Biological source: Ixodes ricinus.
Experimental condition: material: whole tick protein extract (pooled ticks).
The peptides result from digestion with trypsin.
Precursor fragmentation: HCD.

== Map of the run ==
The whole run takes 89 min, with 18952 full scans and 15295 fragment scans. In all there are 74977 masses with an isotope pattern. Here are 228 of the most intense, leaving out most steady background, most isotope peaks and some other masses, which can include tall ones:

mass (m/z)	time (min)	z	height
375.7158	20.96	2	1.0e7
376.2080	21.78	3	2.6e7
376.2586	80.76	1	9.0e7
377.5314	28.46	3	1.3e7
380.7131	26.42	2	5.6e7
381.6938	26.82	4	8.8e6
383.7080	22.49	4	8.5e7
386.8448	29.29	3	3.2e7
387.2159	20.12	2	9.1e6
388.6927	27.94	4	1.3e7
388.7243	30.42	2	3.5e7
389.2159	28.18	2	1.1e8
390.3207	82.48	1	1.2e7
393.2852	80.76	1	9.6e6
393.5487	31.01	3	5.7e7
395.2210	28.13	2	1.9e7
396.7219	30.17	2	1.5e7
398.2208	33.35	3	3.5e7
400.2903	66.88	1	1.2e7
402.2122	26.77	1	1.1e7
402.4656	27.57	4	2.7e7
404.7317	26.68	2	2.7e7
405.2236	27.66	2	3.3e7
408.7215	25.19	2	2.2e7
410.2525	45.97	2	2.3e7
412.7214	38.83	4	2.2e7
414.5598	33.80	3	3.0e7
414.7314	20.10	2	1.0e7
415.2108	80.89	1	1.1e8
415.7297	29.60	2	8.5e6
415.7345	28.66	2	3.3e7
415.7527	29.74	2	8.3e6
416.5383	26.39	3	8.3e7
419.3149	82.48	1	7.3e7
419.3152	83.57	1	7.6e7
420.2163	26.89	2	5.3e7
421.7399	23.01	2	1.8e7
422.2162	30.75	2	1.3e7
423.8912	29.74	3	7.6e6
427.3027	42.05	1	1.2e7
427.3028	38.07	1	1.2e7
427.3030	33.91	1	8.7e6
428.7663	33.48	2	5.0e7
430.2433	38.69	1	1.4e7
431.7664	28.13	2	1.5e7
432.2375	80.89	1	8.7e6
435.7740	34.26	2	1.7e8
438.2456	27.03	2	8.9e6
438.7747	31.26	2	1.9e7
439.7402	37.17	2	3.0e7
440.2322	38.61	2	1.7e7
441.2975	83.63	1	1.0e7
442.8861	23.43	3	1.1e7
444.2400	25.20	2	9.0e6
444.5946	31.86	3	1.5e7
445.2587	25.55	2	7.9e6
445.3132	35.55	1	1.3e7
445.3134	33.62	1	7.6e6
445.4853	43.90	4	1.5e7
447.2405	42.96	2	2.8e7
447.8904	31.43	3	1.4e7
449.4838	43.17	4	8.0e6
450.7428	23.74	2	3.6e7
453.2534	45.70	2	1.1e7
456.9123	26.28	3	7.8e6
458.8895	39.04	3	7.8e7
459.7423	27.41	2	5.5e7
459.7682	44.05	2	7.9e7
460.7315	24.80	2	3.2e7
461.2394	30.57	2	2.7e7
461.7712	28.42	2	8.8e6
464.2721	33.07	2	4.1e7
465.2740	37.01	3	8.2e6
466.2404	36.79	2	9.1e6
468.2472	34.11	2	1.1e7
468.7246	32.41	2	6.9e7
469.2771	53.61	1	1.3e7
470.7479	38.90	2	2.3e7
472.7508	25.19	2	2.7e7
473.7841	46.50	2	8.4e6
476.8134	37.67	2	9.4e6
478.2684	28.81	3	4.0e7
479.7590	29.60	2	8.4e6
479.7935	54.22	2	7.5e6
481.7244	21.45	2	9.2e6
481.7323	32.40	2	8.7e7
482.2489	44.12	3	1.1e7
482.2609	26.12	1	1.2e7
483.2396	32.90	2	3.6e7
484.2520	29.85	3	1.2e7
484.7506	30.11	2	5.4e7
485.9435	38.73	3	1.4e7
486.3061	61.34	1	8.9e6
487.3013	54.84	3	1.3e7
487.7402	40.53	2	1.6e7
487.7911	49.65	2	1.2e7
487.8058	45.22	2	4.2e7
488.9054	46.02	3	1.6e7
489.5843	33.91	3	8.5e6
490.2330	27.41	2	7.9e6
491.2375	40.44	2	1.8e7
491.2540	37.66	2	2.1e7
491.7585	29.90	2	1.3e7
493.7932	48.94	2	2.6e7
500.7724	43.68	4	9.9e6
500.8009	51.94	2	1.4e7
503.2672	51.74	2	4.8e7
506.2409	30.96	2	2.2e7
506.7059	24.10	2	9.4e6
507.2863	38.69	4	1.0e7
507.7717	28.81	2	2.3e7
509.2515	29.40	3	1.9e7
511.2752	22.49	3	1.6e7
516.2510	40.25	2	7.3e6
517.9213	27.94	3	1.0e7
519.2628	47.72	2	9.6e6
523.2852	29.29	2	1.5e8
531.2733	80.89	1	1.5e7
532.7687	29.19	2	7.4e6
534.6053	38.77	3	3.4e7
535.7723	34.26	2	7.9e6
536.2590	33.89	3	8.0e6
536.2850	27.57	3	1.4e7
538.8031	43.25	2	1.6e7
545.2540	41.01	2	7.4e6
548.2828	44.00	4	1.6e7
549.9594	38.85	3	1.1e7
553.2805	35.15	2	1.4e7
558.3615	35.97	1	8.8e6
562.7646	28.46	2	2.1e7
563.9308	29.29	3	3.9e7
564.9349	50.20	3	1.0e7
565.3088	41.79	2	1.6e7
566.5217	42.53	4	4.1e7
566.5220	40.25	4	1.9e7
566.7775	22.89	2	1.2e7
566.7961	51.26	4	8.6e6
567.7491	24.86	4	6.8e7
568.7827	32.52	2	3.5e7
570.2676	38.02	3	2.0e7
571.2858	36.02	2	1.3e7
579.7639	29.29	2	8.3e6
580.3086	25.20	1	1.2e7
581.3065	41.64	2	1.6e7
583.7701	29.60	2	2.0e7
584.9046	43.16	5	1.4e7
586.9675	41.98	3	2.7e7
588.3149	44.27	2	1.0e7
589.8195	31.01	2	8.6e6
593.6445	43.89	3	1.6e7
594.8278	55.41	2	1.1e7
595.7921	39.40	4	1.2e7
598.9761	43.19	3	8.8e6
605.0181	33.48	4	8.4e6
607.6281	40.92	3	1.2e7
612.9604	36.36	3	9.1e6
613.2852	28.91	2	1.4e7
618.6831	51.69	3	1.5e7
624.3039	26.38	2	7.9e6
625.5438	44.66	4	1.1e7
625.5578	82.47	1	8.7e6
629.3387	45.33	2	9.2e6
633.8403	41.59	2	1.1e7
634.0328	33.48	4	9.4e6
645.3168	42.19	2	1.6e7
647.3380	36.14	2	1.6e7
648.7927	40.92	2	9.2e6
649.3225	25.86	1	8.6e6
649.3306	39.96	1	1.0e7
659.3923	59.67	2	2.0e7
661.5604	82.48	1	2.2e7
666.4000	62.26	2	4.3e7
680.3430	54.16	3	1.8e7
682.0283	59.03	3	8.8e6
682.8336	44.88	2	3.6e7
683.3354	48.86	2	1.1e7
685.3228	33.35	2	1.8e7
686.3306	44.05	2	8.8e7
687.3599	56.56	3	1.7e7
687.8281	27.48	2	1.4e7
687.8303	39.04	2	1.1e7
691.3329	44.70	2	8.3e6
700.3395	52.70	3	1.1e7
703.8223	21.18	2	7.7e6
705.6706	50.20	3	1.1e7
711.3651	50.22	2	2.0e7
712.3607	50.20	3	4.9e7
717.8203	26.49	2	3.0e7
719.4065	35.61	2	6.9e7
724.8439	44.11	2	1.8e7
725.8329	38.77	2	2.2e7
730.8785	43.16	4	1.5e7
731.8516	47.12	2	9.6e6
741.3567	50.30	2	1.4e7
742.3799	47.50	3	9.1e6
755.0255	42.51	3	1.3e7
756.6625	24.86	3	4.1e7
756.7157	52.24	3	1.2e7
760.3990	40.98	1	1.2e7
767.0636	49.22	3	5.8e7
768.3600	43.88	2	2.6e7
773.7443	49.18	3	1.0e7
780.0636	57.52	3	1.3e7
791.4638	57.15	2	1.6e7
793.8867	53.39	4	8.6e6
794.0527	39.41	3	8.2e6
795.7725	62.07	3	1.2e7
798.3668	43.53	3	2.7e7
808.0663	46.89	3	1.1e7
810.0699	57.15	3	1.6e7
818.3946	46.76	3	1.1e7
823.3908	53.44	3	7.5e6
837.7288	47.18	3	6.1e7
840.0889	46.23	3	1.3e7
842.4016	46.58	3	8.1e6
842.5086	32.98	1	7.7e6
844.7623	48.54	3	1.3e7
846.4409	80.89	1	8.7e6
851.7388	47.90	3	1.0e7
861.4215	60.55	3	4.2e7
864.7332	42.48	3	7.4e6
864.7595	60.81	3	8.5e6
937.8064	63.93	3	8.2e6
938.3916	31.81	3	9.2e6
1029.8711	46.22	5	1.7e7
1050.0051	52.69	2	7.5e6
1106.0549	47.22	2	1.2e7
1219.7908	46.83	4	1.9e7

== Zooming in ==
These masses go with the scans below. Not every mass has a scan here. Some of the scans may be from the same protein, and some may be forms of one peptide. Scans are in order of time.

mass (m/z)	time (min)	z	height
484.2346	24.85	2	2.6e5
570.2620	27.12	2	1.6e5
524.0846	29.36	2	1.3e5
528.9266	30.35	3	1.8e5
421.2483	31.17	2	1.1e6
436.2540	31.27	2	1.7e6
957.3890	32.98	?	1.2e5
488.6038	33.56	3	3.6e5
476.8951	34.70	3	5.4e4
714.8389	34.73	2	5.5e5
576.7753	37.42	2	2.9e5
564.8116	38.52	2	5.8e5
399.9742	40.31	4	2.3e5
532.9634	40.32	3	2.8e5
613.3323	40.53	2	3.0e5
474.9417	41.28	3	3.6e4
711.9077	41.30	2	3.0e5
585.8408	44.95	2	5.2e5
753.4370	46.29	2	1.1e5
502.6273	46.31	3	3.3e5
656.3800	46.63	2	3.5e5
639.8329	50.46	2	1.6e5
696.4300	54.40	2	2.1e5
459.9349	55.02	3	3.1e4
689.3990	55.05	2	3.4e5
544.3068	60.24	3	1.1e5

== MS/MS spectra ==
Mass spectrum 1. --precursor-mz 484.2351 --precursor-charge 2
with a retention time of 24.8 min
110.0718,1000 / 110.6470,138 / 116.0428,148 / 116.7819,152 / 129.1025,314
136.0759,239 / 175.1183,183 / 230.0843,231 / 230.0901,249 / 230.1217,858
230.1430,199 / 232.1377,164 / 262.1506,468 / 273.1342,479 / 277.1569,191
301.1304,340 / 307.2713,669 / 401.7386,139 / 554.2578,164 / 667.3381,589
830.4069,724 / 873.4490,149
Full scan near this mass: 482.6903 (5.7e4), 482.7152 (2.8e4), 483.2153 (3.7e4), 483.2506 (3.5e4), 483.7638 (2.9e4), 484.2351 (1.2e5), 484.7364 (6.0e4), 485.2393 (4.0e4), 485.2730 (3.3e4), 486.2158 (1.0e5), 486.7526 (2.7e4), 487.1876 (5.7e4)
Possible identities:
* HYLYESR | 99%
Annotation:
* 175.12 = y1
* 262.15 = y2
* 554.26 = y4
* 667.34 = y5
* 830.41 = y6
* 301.13 = b2
* 273.13 = a2
* 277.16 = int(YL)
* 110.07 = H immonium
* 136.08 = Y immonium

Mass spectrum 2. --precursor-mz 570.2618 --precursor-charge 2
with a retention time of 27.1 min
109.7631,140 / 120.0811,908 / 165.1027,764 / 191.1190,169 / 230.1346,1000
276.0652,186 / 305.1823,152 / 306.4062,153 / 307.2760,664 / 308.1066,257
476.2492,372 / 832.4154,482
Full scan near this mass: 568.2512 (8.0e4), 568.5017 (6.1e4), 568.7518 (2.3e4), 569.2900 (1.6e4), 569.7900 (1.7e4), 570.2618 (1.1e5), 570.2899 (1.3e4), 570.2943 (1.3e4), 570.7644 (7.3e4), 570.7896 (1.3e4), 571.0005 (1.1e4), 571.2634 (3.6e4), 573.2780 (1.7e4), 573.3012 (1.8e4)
Possible identities:
* FC(+57.02)DLQGNSAK | 90%
Annotation:
* 305.18 = y3
* 476.25 = y5
* 832.42 = y8
* 308.11 = b2
* 276.07 = int(C(+57.02)D)
* 120.08 = F immonium

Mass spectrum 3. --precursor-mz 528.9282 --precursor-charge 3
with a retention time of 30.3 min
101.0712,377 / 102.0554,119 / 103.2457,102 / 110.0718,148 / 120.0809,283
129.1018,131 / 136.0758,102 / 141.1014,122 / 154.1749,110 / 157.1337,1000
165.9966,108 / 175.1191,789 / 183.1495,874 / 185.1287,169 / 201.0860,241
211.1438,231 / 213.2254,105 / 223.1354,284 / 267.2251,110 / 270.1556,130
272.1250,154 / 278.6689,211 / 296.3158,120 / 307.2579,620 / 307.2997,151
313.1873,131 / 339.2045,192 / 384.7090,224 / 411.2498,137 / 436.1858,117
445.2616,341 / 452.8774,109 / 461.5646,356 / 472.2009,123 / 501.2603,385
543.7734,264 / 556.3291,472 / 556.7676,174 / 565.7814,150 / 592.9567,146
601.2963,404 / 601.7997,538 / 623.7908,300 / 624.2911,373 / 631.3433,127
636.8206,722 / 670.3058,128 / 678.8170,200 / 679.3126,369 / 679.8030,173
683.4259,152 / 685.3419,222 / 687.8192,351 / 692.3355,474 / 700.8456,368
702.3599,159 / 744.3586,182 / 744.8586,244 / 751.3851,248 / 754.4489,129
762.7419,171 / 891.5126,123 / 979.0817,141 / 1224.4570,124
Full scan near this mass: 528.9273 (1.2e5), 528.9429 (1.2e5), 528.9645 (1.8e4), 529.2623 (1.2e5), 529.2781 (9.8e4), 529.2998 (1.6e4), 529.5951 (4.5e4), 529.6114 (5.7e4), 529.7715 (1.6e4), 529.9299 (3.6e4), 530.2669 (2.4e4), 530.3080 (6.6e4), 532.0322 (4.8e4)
Possible identities:
* PLQC(+57.02)FGNPDQPRR | 99%
Annotation:
* 175.12 = y1
* 556.33 = y4
* 278.67 = y4(2+)
* 384.71 = y6(2+)
* 543.77 = y9(2+)
* 623.79 = y10(2+)
* 687.82 = y11(2+)
* 744.36 = y12(2+)
* 211.14 = b2
* 339.20 = b3
* 411.25 = y3-NH3
* 270.16 = y4-NH3(2+)
* 751.39 = y6-NH3
* 678.82 = y11-H2O(2+)
* 679.31 = y11-NH3(2+)
* 183.15 = a2
* 101.07 = Q immonium
* 120.08 = F immonium
* 624.29 = y10(2+) M+1
* 744.86 = y12(2+) M+1

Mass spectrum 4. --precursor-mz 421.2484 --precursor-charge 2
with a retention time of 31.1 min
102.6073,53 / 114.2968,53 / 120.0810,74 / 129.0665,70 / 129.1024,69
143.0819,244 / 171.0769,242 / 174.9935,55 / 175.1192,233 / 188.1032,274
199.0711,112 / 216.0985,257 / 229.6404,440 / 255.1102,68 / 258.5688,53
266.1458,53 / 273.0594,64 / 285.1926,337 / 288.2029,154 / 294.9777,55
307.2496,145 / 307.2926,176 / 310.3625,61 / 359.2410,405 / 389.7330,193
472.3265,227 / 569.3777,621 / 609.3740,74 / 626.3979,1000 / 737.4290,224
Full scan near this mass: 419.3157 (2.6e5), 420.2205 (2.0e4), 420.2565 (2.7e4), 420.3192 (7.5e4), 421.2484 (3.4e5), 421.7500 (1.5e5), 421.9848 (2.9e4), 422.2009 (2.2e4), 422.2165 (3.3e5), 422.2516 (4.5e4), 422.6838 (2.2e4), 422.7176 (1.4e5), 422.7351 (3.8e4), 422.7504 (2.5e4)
Possible identities:
* NTGPLAIR | 99%
Annotation:
* 175.12 = y1
* 288.20 = y2
* 359.24 = y3
* 472.33 = y4
* 569.38 = y5
* 285.19 = y5(2+)
* 626.40 = y6
* 216.10 = b2
* 609.37 = y6-NH3
* 199.07 = b2-NH3
* 255.11 = b3-H2O
* 188.10 = a2

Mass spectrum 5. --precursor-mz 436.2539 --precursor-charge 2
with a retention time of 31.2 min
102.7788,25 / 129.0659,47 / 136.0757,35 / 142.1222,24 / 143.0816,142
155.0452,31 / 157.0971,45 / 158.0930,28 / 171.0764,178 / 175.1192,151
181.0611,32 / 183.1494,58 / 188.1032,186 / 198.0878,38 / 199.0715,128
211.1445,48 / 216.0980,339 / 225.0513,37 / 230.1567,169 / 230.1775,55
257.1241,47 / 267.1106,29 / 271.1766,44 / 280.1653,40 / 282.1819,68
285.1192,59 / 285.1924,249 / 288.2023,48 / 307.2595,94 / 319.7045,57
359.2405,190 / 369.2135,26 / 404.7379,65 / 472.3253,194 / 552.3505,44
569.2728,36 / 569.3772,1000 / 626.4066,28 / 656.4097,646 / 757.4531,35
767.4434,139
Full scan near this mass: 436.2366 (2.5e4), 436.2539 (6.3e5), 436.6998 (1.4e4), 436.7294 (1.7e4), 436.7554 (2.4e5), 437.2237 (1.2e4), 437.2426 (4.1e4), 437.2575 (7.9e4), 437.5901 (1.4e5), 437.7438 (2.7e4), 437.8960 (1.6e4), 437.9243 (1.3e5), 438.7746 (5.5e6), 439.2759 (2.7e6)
Possible identities:
* NTSPLAIR | 99%
Annotation:
* 175.12 = y1
* 288.20 = y2
* 359.24 = y3
* 472.33 = y4
* 569.38 = y5
* 285.19 = y5(2+)
* 656.41 = y6
* 757.45 = y7
* 216.10 = b2
* 158.09 = y1-NH3
* 271.18 = y2-NH3
* 552.35 = y5-NH3
* 319.70 = y6-H2O(2+)
* 198.09 = b2-H2O
* 199.07 = b2-NH3
* 285.12 = b3-H2O
* 188.10 = a2
* 183.15 = int(PL-CO)
* 211.14 = int(PL)
* 282.18 = int(PLA)
* 369.21 = int(SPLA)

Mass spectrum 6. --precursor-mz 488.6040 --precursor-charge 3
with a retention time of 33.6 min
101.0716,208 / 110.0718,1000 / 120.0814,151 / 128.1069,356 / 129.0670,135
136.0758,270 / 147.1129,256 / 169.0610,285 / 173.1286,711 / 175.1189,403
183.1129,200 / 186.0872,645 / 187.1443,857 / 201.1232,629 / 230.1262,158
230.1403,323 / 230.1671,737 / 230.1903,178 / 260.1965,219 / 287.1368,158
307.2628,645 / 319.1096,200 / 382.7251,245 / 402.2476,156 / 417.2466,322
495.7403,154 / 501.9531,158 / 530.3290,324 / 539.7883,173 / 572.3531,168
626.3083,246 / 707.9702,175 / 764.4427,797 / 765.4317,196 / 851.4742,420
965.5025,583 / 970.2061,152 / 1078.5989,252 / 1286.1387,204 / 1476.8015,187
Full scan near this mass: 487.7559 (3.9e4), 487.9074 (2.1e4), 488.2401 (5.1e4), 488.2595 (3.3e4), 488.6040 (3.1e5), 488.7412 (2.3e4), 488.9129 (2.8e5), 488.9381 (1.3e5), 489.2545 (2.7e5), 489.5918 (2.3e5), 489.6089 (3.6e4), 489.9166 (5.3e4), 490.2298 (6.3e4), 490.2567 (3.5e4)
Possible identities:
* VTGQLNSPHILER | 99%
Annotation:
* 175.12 = y1
* 417.25 = y3
* 530.33 = y4
* 764.44 = y6
* 382.73 = y6(2+)
* 851.47 = y7
* 1078.60 = y9
* 201.12 = b2
* 287.14 = y2-NH3
* 183.11 = b2-H2O
* 173.13 = a2
* 186.09 = int(GQ)
* 101.07 = Q immonium
* 110.07 = H immonium

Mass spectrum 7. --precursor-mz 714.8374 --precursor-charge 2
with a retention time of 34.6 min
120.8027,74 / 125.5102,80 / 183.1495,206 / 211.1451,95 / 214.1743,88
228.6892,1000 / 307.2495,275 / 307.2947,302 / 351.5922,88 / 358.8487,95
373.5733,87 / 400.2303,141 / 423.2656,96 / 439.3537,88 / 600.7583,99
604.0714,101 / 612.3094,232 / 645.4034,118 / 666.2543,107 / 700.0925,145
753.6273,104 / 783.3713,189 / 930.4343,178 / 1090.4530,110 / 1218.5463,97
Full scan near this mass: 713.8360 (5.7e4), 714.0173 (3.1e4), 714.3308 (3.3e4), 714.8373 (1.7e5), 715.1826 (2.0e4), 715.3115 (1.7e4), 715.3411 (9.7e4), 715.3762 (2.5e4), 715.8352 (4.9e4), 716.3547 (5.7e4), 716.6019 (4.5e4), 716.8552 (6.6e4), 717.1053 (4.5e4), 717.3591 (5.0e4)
Possible identities:
* PLQC(+57.02)FGNPDQPR | 99%
Annotation:
* 400.23 = y3
* 612.31 = y5
* 783.37 = y7
* 930.43 = y8
* 1090.45 = y9
* 1218.55 = y10
* 211.15 = b2
* 600.76 = y10-H2O(2+)
* 183.15 = a2

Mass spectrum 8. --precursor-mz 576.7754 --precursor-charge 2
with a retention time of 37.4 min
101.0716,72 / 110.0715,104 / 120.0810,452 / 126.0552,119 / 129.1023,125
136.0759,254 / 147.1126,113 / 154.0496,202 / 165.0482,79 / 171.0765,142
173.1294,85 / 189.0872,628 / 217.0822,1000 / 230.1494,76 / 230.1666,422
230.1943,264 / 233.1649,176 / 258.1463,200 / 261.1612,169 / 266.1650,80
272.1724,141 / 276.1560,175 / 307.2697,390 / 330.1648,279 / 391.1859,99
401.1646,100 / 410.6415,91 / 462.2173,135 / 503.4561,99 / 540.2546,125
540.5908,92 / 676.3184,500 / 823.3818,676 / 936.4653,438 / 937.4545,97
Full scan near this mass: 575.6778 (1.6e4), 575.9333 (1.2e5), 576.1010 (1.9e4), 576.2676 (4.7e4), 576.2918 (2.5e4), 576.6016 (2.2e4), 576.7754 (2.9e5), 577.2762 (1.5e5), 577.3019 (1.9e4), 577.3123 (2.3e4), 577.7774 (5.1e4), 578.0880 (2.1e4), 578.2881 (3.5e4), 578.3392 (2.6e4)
Possible identities:
* SELFVDADEK | 99%
Annotation:
* 147.11 = y1
* 276.16 = y2
* 391.19 = y3
* 462.22 = y4
* 676.32 = y6
* 823.38 = y7
* 936.47 = y8
* 217.08 = b2
* 330.16 = b3
* 129.10 = y1-H2O
* 258.15 = y2-H2O
* 189.09 = a2
* 233.16 = int(LF-CO)
* 261.16 = int(LF)
* 401.16 = int(VDAD)
* 120.08 = F immonium

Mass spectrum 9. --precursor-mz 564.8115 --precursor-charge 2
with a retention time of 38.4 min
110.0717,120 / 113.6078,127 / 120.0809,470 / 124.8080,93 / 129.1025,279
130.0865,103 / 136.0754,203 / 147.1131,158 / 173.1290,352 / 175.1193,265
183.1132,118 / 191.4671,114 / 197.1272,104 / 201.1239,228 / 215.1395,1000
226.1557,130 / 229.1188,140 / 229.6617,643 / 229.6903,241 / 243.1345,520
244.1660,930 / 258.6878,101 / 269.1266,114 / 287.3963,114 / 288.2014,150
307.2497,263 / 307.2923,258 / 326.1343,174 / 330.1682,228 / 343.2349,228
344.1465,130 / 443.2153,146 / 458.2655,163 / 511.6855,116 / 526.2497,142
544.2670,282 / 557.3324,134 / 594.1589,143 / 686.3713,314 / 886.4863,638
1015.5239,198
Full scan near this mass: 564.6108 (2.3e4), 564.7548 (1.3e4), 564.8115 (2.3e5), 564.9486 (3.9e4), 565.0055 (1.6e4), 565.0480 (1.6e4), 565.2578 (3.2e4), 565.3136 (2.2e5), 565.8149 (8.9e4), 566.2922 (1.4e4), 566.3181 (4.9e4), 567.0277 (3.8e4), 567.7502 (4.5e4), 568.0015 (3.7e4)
Possible identities:
* IETVEVDVPK | 99%
Annotation:
* 147.11 = y1
* 244.17 = y2
* 343.23 = y3
* 458.27 = y4
* 557.33 = y5
* 686.37 = y6
* 886.49 = y8
* 1015.52 = y9
* 243.13 = b2
* 129.10 = y1-H2O
* 130.09 = y1-NH3
* 226.16 = y2-H2O
* 215.14 = a2
* 173.13 = int(TV-CO)
* 183.11 = int(TV-H2O)
* 197.13 = int(VP)
* 201.12 = int(TV)
* 229.12 = int(VE)
* 326.13 = int(EVD-H2O)
* 330.17 = int(ETV)
* 344.15 = int(EVD)
* 443.22 = int(VEVD)

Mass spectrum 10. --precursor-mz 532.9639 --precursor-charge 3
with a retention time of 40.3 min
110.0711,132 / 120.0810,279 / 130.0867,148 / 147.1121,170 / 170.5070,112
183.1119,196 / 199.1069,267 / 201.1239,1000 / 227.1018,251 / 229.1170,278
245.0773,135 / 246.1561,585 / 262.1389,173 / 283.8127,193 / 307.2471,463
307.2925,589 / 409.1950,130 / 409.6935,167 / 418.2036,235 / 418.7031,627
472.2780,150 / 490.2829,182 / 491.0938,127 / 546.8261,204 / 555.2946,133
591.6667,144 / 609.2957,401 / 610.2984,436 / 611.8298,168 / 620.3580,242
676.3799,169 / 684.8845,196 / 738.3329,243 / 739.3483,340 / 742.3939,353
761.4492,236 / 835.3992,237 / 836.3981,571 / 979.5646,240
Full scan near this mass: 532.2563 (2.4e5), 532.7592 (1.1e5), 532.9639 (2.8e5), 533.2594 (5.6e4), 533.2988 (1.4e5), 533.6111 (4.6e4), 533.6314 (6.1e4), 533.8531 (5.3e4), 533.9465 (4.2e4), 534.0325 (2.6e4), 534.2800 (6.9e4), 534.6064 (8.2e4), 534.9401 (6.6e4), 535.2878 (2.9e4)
Possible identities:
* LDEFITHRLPIDK | 99%
Annotation:
* 147.11 = y1
* 262.14 = y2
* 472.28 = y4
* 979.56 = y8
* 490.28 = y8(2+)
* 546.83 = y9(2+)
* 620.36 = y10(2+)
* 684.88 = y11(2+)
* 742.39 = y12(2+)
* 229.12 = b2
* 611.83 = b10(2+)
* 130.09 = y1-NH3
* 201.12 = a2
* 110.07 = H immonium
* 120.08 = F immonium

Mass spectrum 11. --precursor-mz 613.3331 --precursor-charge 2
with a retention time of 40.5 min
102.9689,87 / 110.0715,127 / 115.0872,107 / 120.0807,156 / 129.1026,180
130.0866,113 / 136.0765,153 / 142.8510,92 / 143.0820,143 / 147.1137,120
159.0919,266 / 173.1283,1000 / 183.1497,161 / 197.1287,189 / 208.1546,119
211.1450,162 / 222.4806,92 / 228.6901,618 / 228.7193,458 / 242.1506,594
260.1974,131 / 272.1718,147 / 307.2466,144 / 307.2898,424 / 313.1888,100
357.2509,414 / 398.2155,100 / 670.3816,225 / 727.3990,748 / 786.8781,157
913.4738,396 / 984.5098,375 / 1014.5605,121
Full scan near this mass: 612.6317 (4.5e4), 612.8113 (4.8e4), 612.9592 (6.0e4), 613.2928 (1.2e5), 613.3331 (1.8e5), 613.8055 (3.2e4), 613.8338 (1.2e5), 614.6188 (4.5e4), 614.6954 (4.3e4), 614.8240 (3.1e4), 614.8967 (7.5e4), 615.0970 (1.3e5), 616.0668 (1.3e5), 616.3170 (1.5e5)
Possible identities:
* AAVAWGPSEPLK | 99%
Annotation:
* 147.11 = y1
* 260.20 = y2
* 357.25 = y3
* 670.38 = y6
* 727.40 = y7
* 913.47 = y8
* 984.51 = y9
* 143.08 = b2
* 242.15 = b3
* 313.19 = b4
* 129.10 = y1-H2O
* 130.09 = y1-NH3
* 115.09 = a2
* 183.15 = int(PL-CO)
* 211.15 = int(PL)
* 159.09 = W immonium

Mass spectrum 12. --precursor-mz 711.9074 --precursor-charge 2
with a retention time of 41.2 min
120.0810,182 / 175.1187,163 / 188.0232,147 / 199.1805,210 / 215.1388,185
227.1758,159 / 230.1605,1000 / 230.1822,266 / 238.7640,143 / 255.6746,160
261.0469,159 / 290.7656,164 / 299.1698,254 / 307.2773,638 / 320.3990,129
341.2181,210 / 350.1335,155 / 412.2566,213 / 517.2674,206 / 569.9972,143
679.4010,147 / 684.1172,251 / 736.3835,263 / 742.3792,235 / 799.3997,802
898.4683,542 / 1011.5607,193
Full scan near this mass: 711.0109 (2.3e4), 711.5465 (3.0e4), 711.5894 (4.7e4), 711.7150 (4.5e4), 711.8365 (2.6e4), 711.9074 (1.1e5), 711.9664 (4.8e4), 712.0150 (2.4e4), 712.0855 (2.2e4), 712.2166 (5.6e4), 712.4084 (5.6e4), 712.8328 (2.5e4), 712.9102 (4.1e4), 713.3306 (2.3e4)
Possible identities:
* LLNALVGPQPGSTR | 99%
Annotation:
* 175.12 = y1
* 517.27 = y5
* 742.38 = y7
* 799.40 = y8
* 898.47 = y9
* 1011.56 = y10
* 227.18 = b2
* 341.22 = b3
* 412.26 = b4
* 199.18 = a2
* 299.17 = int(LNA)

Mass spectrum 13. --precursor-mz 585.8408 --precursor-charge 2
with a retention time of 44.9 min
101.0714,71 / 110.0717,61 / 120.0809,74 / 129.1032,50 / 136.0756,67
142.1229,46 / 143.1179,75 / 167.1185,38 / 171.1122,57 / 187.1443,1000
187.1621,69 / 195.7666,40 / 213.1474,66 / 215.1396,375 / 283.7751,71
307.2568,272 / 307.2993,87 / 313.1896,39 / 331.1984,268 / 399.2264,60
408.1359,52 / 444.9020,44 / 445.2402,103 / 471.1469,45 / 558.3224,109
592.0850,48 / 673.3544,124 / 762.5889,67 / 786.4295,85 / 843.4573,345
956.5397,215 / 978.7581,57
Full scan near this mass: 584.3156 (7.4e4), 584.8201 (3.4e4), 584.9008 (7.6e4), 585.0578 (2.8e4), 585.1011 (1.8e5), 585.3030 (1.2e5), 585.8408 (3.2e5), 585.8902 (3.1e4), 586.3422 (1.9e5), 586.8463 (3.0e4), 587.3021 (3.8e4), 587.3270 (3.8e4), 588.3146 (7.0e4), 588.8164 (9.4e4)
Possible identities:
* TIIGIDINPSK | 99%
Annotation:
* 331.20 = y3
* 445.24 = y4
* 558.32 = y5
* 673.35 = y6
* 786.43 = y7
* 843.46 = y8
* 956.54 = y9
* 215.14 = b2
* 129.10 = y1-H2O
* 313.19 = y3-H2O
* 187.14 = a2
* 143.12 = int(IG-CO)
* 171.11 = int(IG)
* 399.23 = int(IGID)

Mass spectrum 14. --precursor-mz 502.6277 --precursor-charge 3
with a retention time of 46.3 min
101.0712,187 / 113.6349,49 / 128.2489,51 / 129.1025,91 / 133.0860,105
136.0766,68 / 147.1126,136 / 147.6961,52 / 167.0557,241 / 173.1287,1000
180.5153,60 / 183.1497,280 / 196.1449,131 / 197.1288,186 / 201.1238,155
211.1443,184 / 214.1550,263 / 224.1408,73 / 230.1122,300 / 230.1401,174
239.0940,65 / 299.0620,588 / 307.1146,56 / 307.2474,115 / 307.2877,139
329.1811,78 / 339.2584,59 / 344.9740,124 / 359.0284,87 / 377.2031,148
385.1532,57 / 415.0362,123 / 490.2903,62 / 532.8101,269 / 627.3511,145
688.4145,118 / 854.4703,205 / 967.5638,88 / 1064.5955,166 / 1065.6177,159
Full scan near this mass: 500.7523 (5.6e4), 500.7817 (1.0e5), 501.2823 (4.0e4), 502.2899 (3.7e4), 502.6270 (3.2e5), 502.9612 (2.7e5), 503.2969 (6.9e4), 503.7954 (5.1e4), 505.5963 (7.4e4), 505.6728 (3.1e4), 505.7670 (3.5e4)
Possible identities:
* SLQLPLVQHLTEK | 99%
Annotation:
* 147.11 = y1
* 377.20 = y3
* 490.29 = y4
* 627.35 = y5
* 854.47 = y7
* 967.56 = y8
* 1064.60 = y9
* 532.81 = y9(2+)
* 201.12 = b2
* 329.18 = b3
* 129.10 = y1-H2O
* 173.13 = a2
* 688.41 = int(PLVQHL)
* 101.07 = Q immonium

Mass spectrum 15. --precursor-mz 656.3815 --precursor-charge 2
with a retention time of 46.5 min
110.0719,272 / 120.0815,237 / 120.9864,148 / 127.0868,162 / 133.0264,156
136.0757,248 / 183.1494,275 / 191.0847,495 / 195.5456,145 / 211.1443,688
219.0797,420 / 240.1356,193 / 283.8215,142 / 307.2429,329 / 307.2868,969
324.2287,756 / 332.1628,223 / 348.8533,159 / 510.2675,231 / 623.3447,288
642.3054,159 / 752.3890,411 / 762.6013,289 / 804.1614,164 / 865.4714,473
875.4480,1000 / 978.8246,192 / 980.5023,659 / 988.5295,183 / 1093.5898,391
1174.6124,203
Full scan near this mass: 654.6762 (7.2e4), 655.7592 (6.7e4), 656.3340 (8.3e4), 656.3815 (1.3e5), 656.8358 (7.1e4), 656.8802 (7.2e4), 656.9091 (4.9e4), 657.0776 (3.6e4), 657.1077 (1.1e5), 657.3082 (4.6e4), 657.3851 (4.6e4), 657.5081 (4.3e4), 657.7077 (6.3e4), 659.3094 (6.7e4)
Possible identities:
* LPLLPSGADTLSK | 70%
* another sequence or form | 30%
Annotation:
* 875.45 = y9
* 988.53 = y10
* 211.14 = b2
* 324.23 = b3
* 183.15 = a2

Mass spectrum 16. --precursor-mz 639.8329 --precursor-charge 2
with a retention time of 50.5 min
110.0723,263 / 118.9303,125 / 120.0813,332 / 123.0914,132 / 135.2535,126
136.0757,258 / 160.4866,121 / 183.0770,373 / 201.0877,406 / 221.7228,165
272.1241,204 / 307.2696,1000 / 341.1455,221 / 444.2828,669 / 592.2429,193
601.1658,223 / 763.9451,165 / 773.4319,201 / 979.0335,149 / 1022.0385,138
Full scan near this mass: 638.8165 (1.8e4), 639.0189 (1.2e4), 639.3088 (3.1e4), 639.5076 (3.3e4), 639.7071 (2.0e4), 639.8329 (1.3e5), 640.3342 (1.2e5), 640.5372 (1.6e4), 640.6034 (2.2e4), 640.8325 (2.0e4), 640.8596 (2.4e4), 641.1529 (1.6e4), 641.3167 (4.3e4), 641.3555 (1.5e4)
Possible identities:
* (+42.01)-SAASFESIPTVK | 90%
Annotation:
* 444.28 = y4
* 773.43 = y7
* 201.09 = b2
* 272.12 = b3
* 183.08 = b2-H2O
* 341.15 = b4-H2O
* 120.08 = F immonium

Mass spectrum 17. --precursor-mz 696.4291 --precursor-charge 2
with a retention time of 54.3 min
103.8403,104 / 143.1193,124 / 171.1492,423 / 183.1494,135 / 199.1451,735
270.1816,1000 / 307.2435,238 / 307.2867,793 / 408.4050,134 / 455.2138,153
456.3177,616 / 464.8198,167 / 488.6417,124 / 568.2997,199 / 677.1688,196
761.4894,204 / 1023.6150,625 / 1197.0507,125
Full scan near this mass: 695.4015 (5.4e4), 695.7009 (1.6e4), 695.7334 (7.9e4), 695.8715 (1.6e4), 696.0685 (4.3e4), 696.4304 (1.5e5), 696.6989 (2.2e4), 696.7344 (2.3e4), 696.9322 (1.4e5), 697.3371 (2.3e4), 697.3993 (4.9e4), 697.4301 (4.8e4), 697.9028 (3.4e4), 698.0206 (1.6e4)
Possible identities:
* VVAVPLDELPIVK | 90%
Annotation:
* 456.32 = y4
* 1023.62 = y9
* 199.15 = b2
* 270.18 = b3
* 171.15 = a2
* 455.21 = int(PLDE)
* 568.30 = int(PLDEL)

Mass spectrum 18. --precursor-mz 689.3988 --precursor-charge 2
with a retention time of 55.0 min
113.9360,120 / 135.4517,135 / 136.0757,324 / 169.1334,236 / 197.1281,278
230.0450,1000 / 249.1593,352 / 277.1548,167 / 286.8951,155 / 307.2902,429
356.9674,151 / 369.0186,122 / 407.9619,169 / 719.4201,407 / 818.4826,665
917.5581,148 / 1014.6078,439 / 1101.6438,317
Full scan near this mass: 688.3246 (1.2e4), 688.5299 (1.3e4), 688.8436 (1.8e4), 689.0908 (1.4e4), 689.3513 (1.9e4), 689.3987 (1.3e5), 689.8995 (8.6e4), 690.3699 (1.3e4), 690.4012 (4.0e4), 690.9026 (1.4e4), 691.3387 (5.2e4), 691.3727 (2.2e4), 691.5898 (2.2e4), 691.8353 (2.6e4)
Possible identities:
* LYSPVVGNLIFR | 90%
Annotation:
* 719.42 = y6
* 818.48 = y7
* 917.56 = y8
* 1014.61 = y9
* 1101.64 = y10
* 277.15 = b2
* 249.16 = a2
* 169.13 = int(PV-CO)
* 197.13 = int(PV)
* 136.08 = Y immonium

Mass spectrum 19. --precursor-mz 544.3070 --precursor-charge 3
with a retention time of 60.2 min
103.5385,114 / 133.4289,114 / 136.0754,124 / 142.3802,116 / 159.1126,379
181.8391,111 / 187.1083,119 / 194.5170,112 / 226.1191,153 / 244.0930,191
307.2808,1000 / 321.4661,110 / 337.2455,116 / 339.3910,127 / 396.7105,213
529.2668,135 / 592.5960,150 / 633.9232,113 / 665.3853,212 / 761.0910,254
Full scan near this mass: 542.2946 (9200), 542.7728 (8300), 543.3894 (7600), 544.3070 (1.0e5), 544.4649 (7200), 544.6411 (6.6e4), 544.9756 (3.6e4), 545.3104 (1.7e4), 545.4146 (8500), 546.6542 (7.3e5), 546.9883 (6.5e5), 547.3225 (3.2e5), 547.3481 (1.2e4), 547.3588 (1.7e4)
Possible identities:
* SVDQVPQLVELYLK | 60%
* another sequence or form | 40%
Annotation:
* 665.39 = y5
* 187.11 = b2
* 529.27 = b5
* 159.11 = a2
* 136.08 = Y immonium

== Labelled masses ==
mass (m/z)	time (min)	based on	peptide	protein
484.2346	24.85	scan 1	HYLYESR	Putative vitellogenin-2 (A0A147BPL2)
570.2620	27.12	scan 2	FC(+57.02)DLQGNSAK	Putative vitellogenin-2 (A0A147BPL2)
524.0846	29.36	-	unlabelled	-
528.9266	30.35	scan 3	PLQC(+57.02)FGNPDQPRR	Putative two thyropin domains protein (A0A0K8R9C4)
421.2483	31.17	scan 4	NTGPLAIR	Putative two thyropin domains protein (A0A0K8R9C4)
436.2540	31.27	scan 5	NTSPLAIR	a variant or close relative of Putative two thyropin domains protein (A0A0K8R9C4)
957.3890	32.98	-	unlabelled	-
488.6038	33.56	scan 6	VTGQLNSPHILER	Putative secreted protein (A0A131Y8X2)
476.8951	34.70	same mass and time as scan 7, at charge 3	PLQC(+57.02)FGNPDQPR	Putative two thyropin domains protein (A0A0K8R9C4)
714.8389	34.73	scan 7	PLQC(+57.02)FGNPDQPR	Putative two thyropin domains protein (A0A0K8R9C4)
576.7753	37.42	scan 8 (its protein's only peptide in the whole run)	SELFVDADEK	Putative mitochondrial atp synthase coupling factor 6 (V5HR48) (rests on one peptide)
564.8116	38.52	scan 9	IETVEVDVPK	S-(hydroxymethyl)glutathione dehydrogenase (A0A131Y077)
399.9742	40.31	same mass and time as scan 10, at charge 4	LDEFITHRLPIDK	S-(hydroxymethyl)glutathione dehydrogenase (A0A131Y077)
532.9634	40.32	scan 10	LDEFITHRLPIDK	S-(hydroxymethyl)glutathione dehydrogenase (A0A131Y077)
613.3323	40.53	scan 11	AAVAWGPSEPLK	S-(hydroxymethyl)glutathione dehydrogenase (A0A131Y077)
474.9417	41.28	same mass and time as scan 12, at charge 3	LLNALVGPQPGSTR	Putative vitellogenin-2 (A0A147BPL2)
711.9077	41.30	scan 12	LLNALVGPQPGSTR	Putative vitellogenin-2 (A0A147BPL2)
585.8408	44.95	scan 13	TIIGIDINPSK	S-(hydroxymethyl)glutathione dehydrogenase (A0A131Y077)
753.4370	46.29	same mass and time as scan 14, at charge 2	SLQLPLVQHLTEK	S-(hydroxymethyl)glutathione dehydrogenase (A0A131Y077)
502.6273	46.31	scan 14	SLQLPLVQHLTEK	S-(hydroxymethyl)glutathione dehydrogenase (A0A131Y077)
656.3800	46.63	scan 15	LPLLPSGADTLSK (uncertain)	Putative secreted protein (A0A131Y8X2), if the peptide is right
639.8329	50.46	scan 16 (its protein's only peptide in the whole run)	(+42.01)-SAASFESIPTVK	Uncharacterized protein (V5H7A9) (rests on one peptide)
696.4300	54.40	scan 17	VVAVPLDELPIVK	Moesin/ezrin/radixin homolog 1 (A0A6B0VH98)
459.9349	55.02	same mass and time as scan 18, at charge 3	LYSPVVGNLIFR	Putative secreted protein (A0A131Y8X2)
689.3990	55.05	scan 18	LYSPVVGNLIFR	Putative secreted protein (A0A131Y8X2)
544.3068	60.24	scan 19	SVDQVPQLVELYLK (uncertain)	S-(hydroxymethyl)glutathione dehydrogenase (A0A131Y077), if the peptide is right

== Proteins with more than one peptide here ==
- Scans 1, 2 and 12: 3 peptides of Putative vitellogenin-2 (A0A147BPL2). These scans cover residues 722-735, 873-879 and 1353-1362 of its 1537 residues.
- Scans 3, 4, 5 and 7: 4 peptides of Putative two thyropin domains protein (A0A0K8R9C4) or of its close relatives.
- Scans 6 and 18: 2 peptides of Putative secreted protein (A0A131Y8X2). These scans cover residues 38-62 of its 448 residues. Scan 15 may belong here too.
- Scans 9, 10, 11, 13 and 14: 5 peptides of S-(hydroxymethyl)glutathione dehydrogenase (A0A131Y077). These scans cover residues 18-39, 226-236, 253-265 and 350-362 of its 382 residues. Scan 19 may belong here too.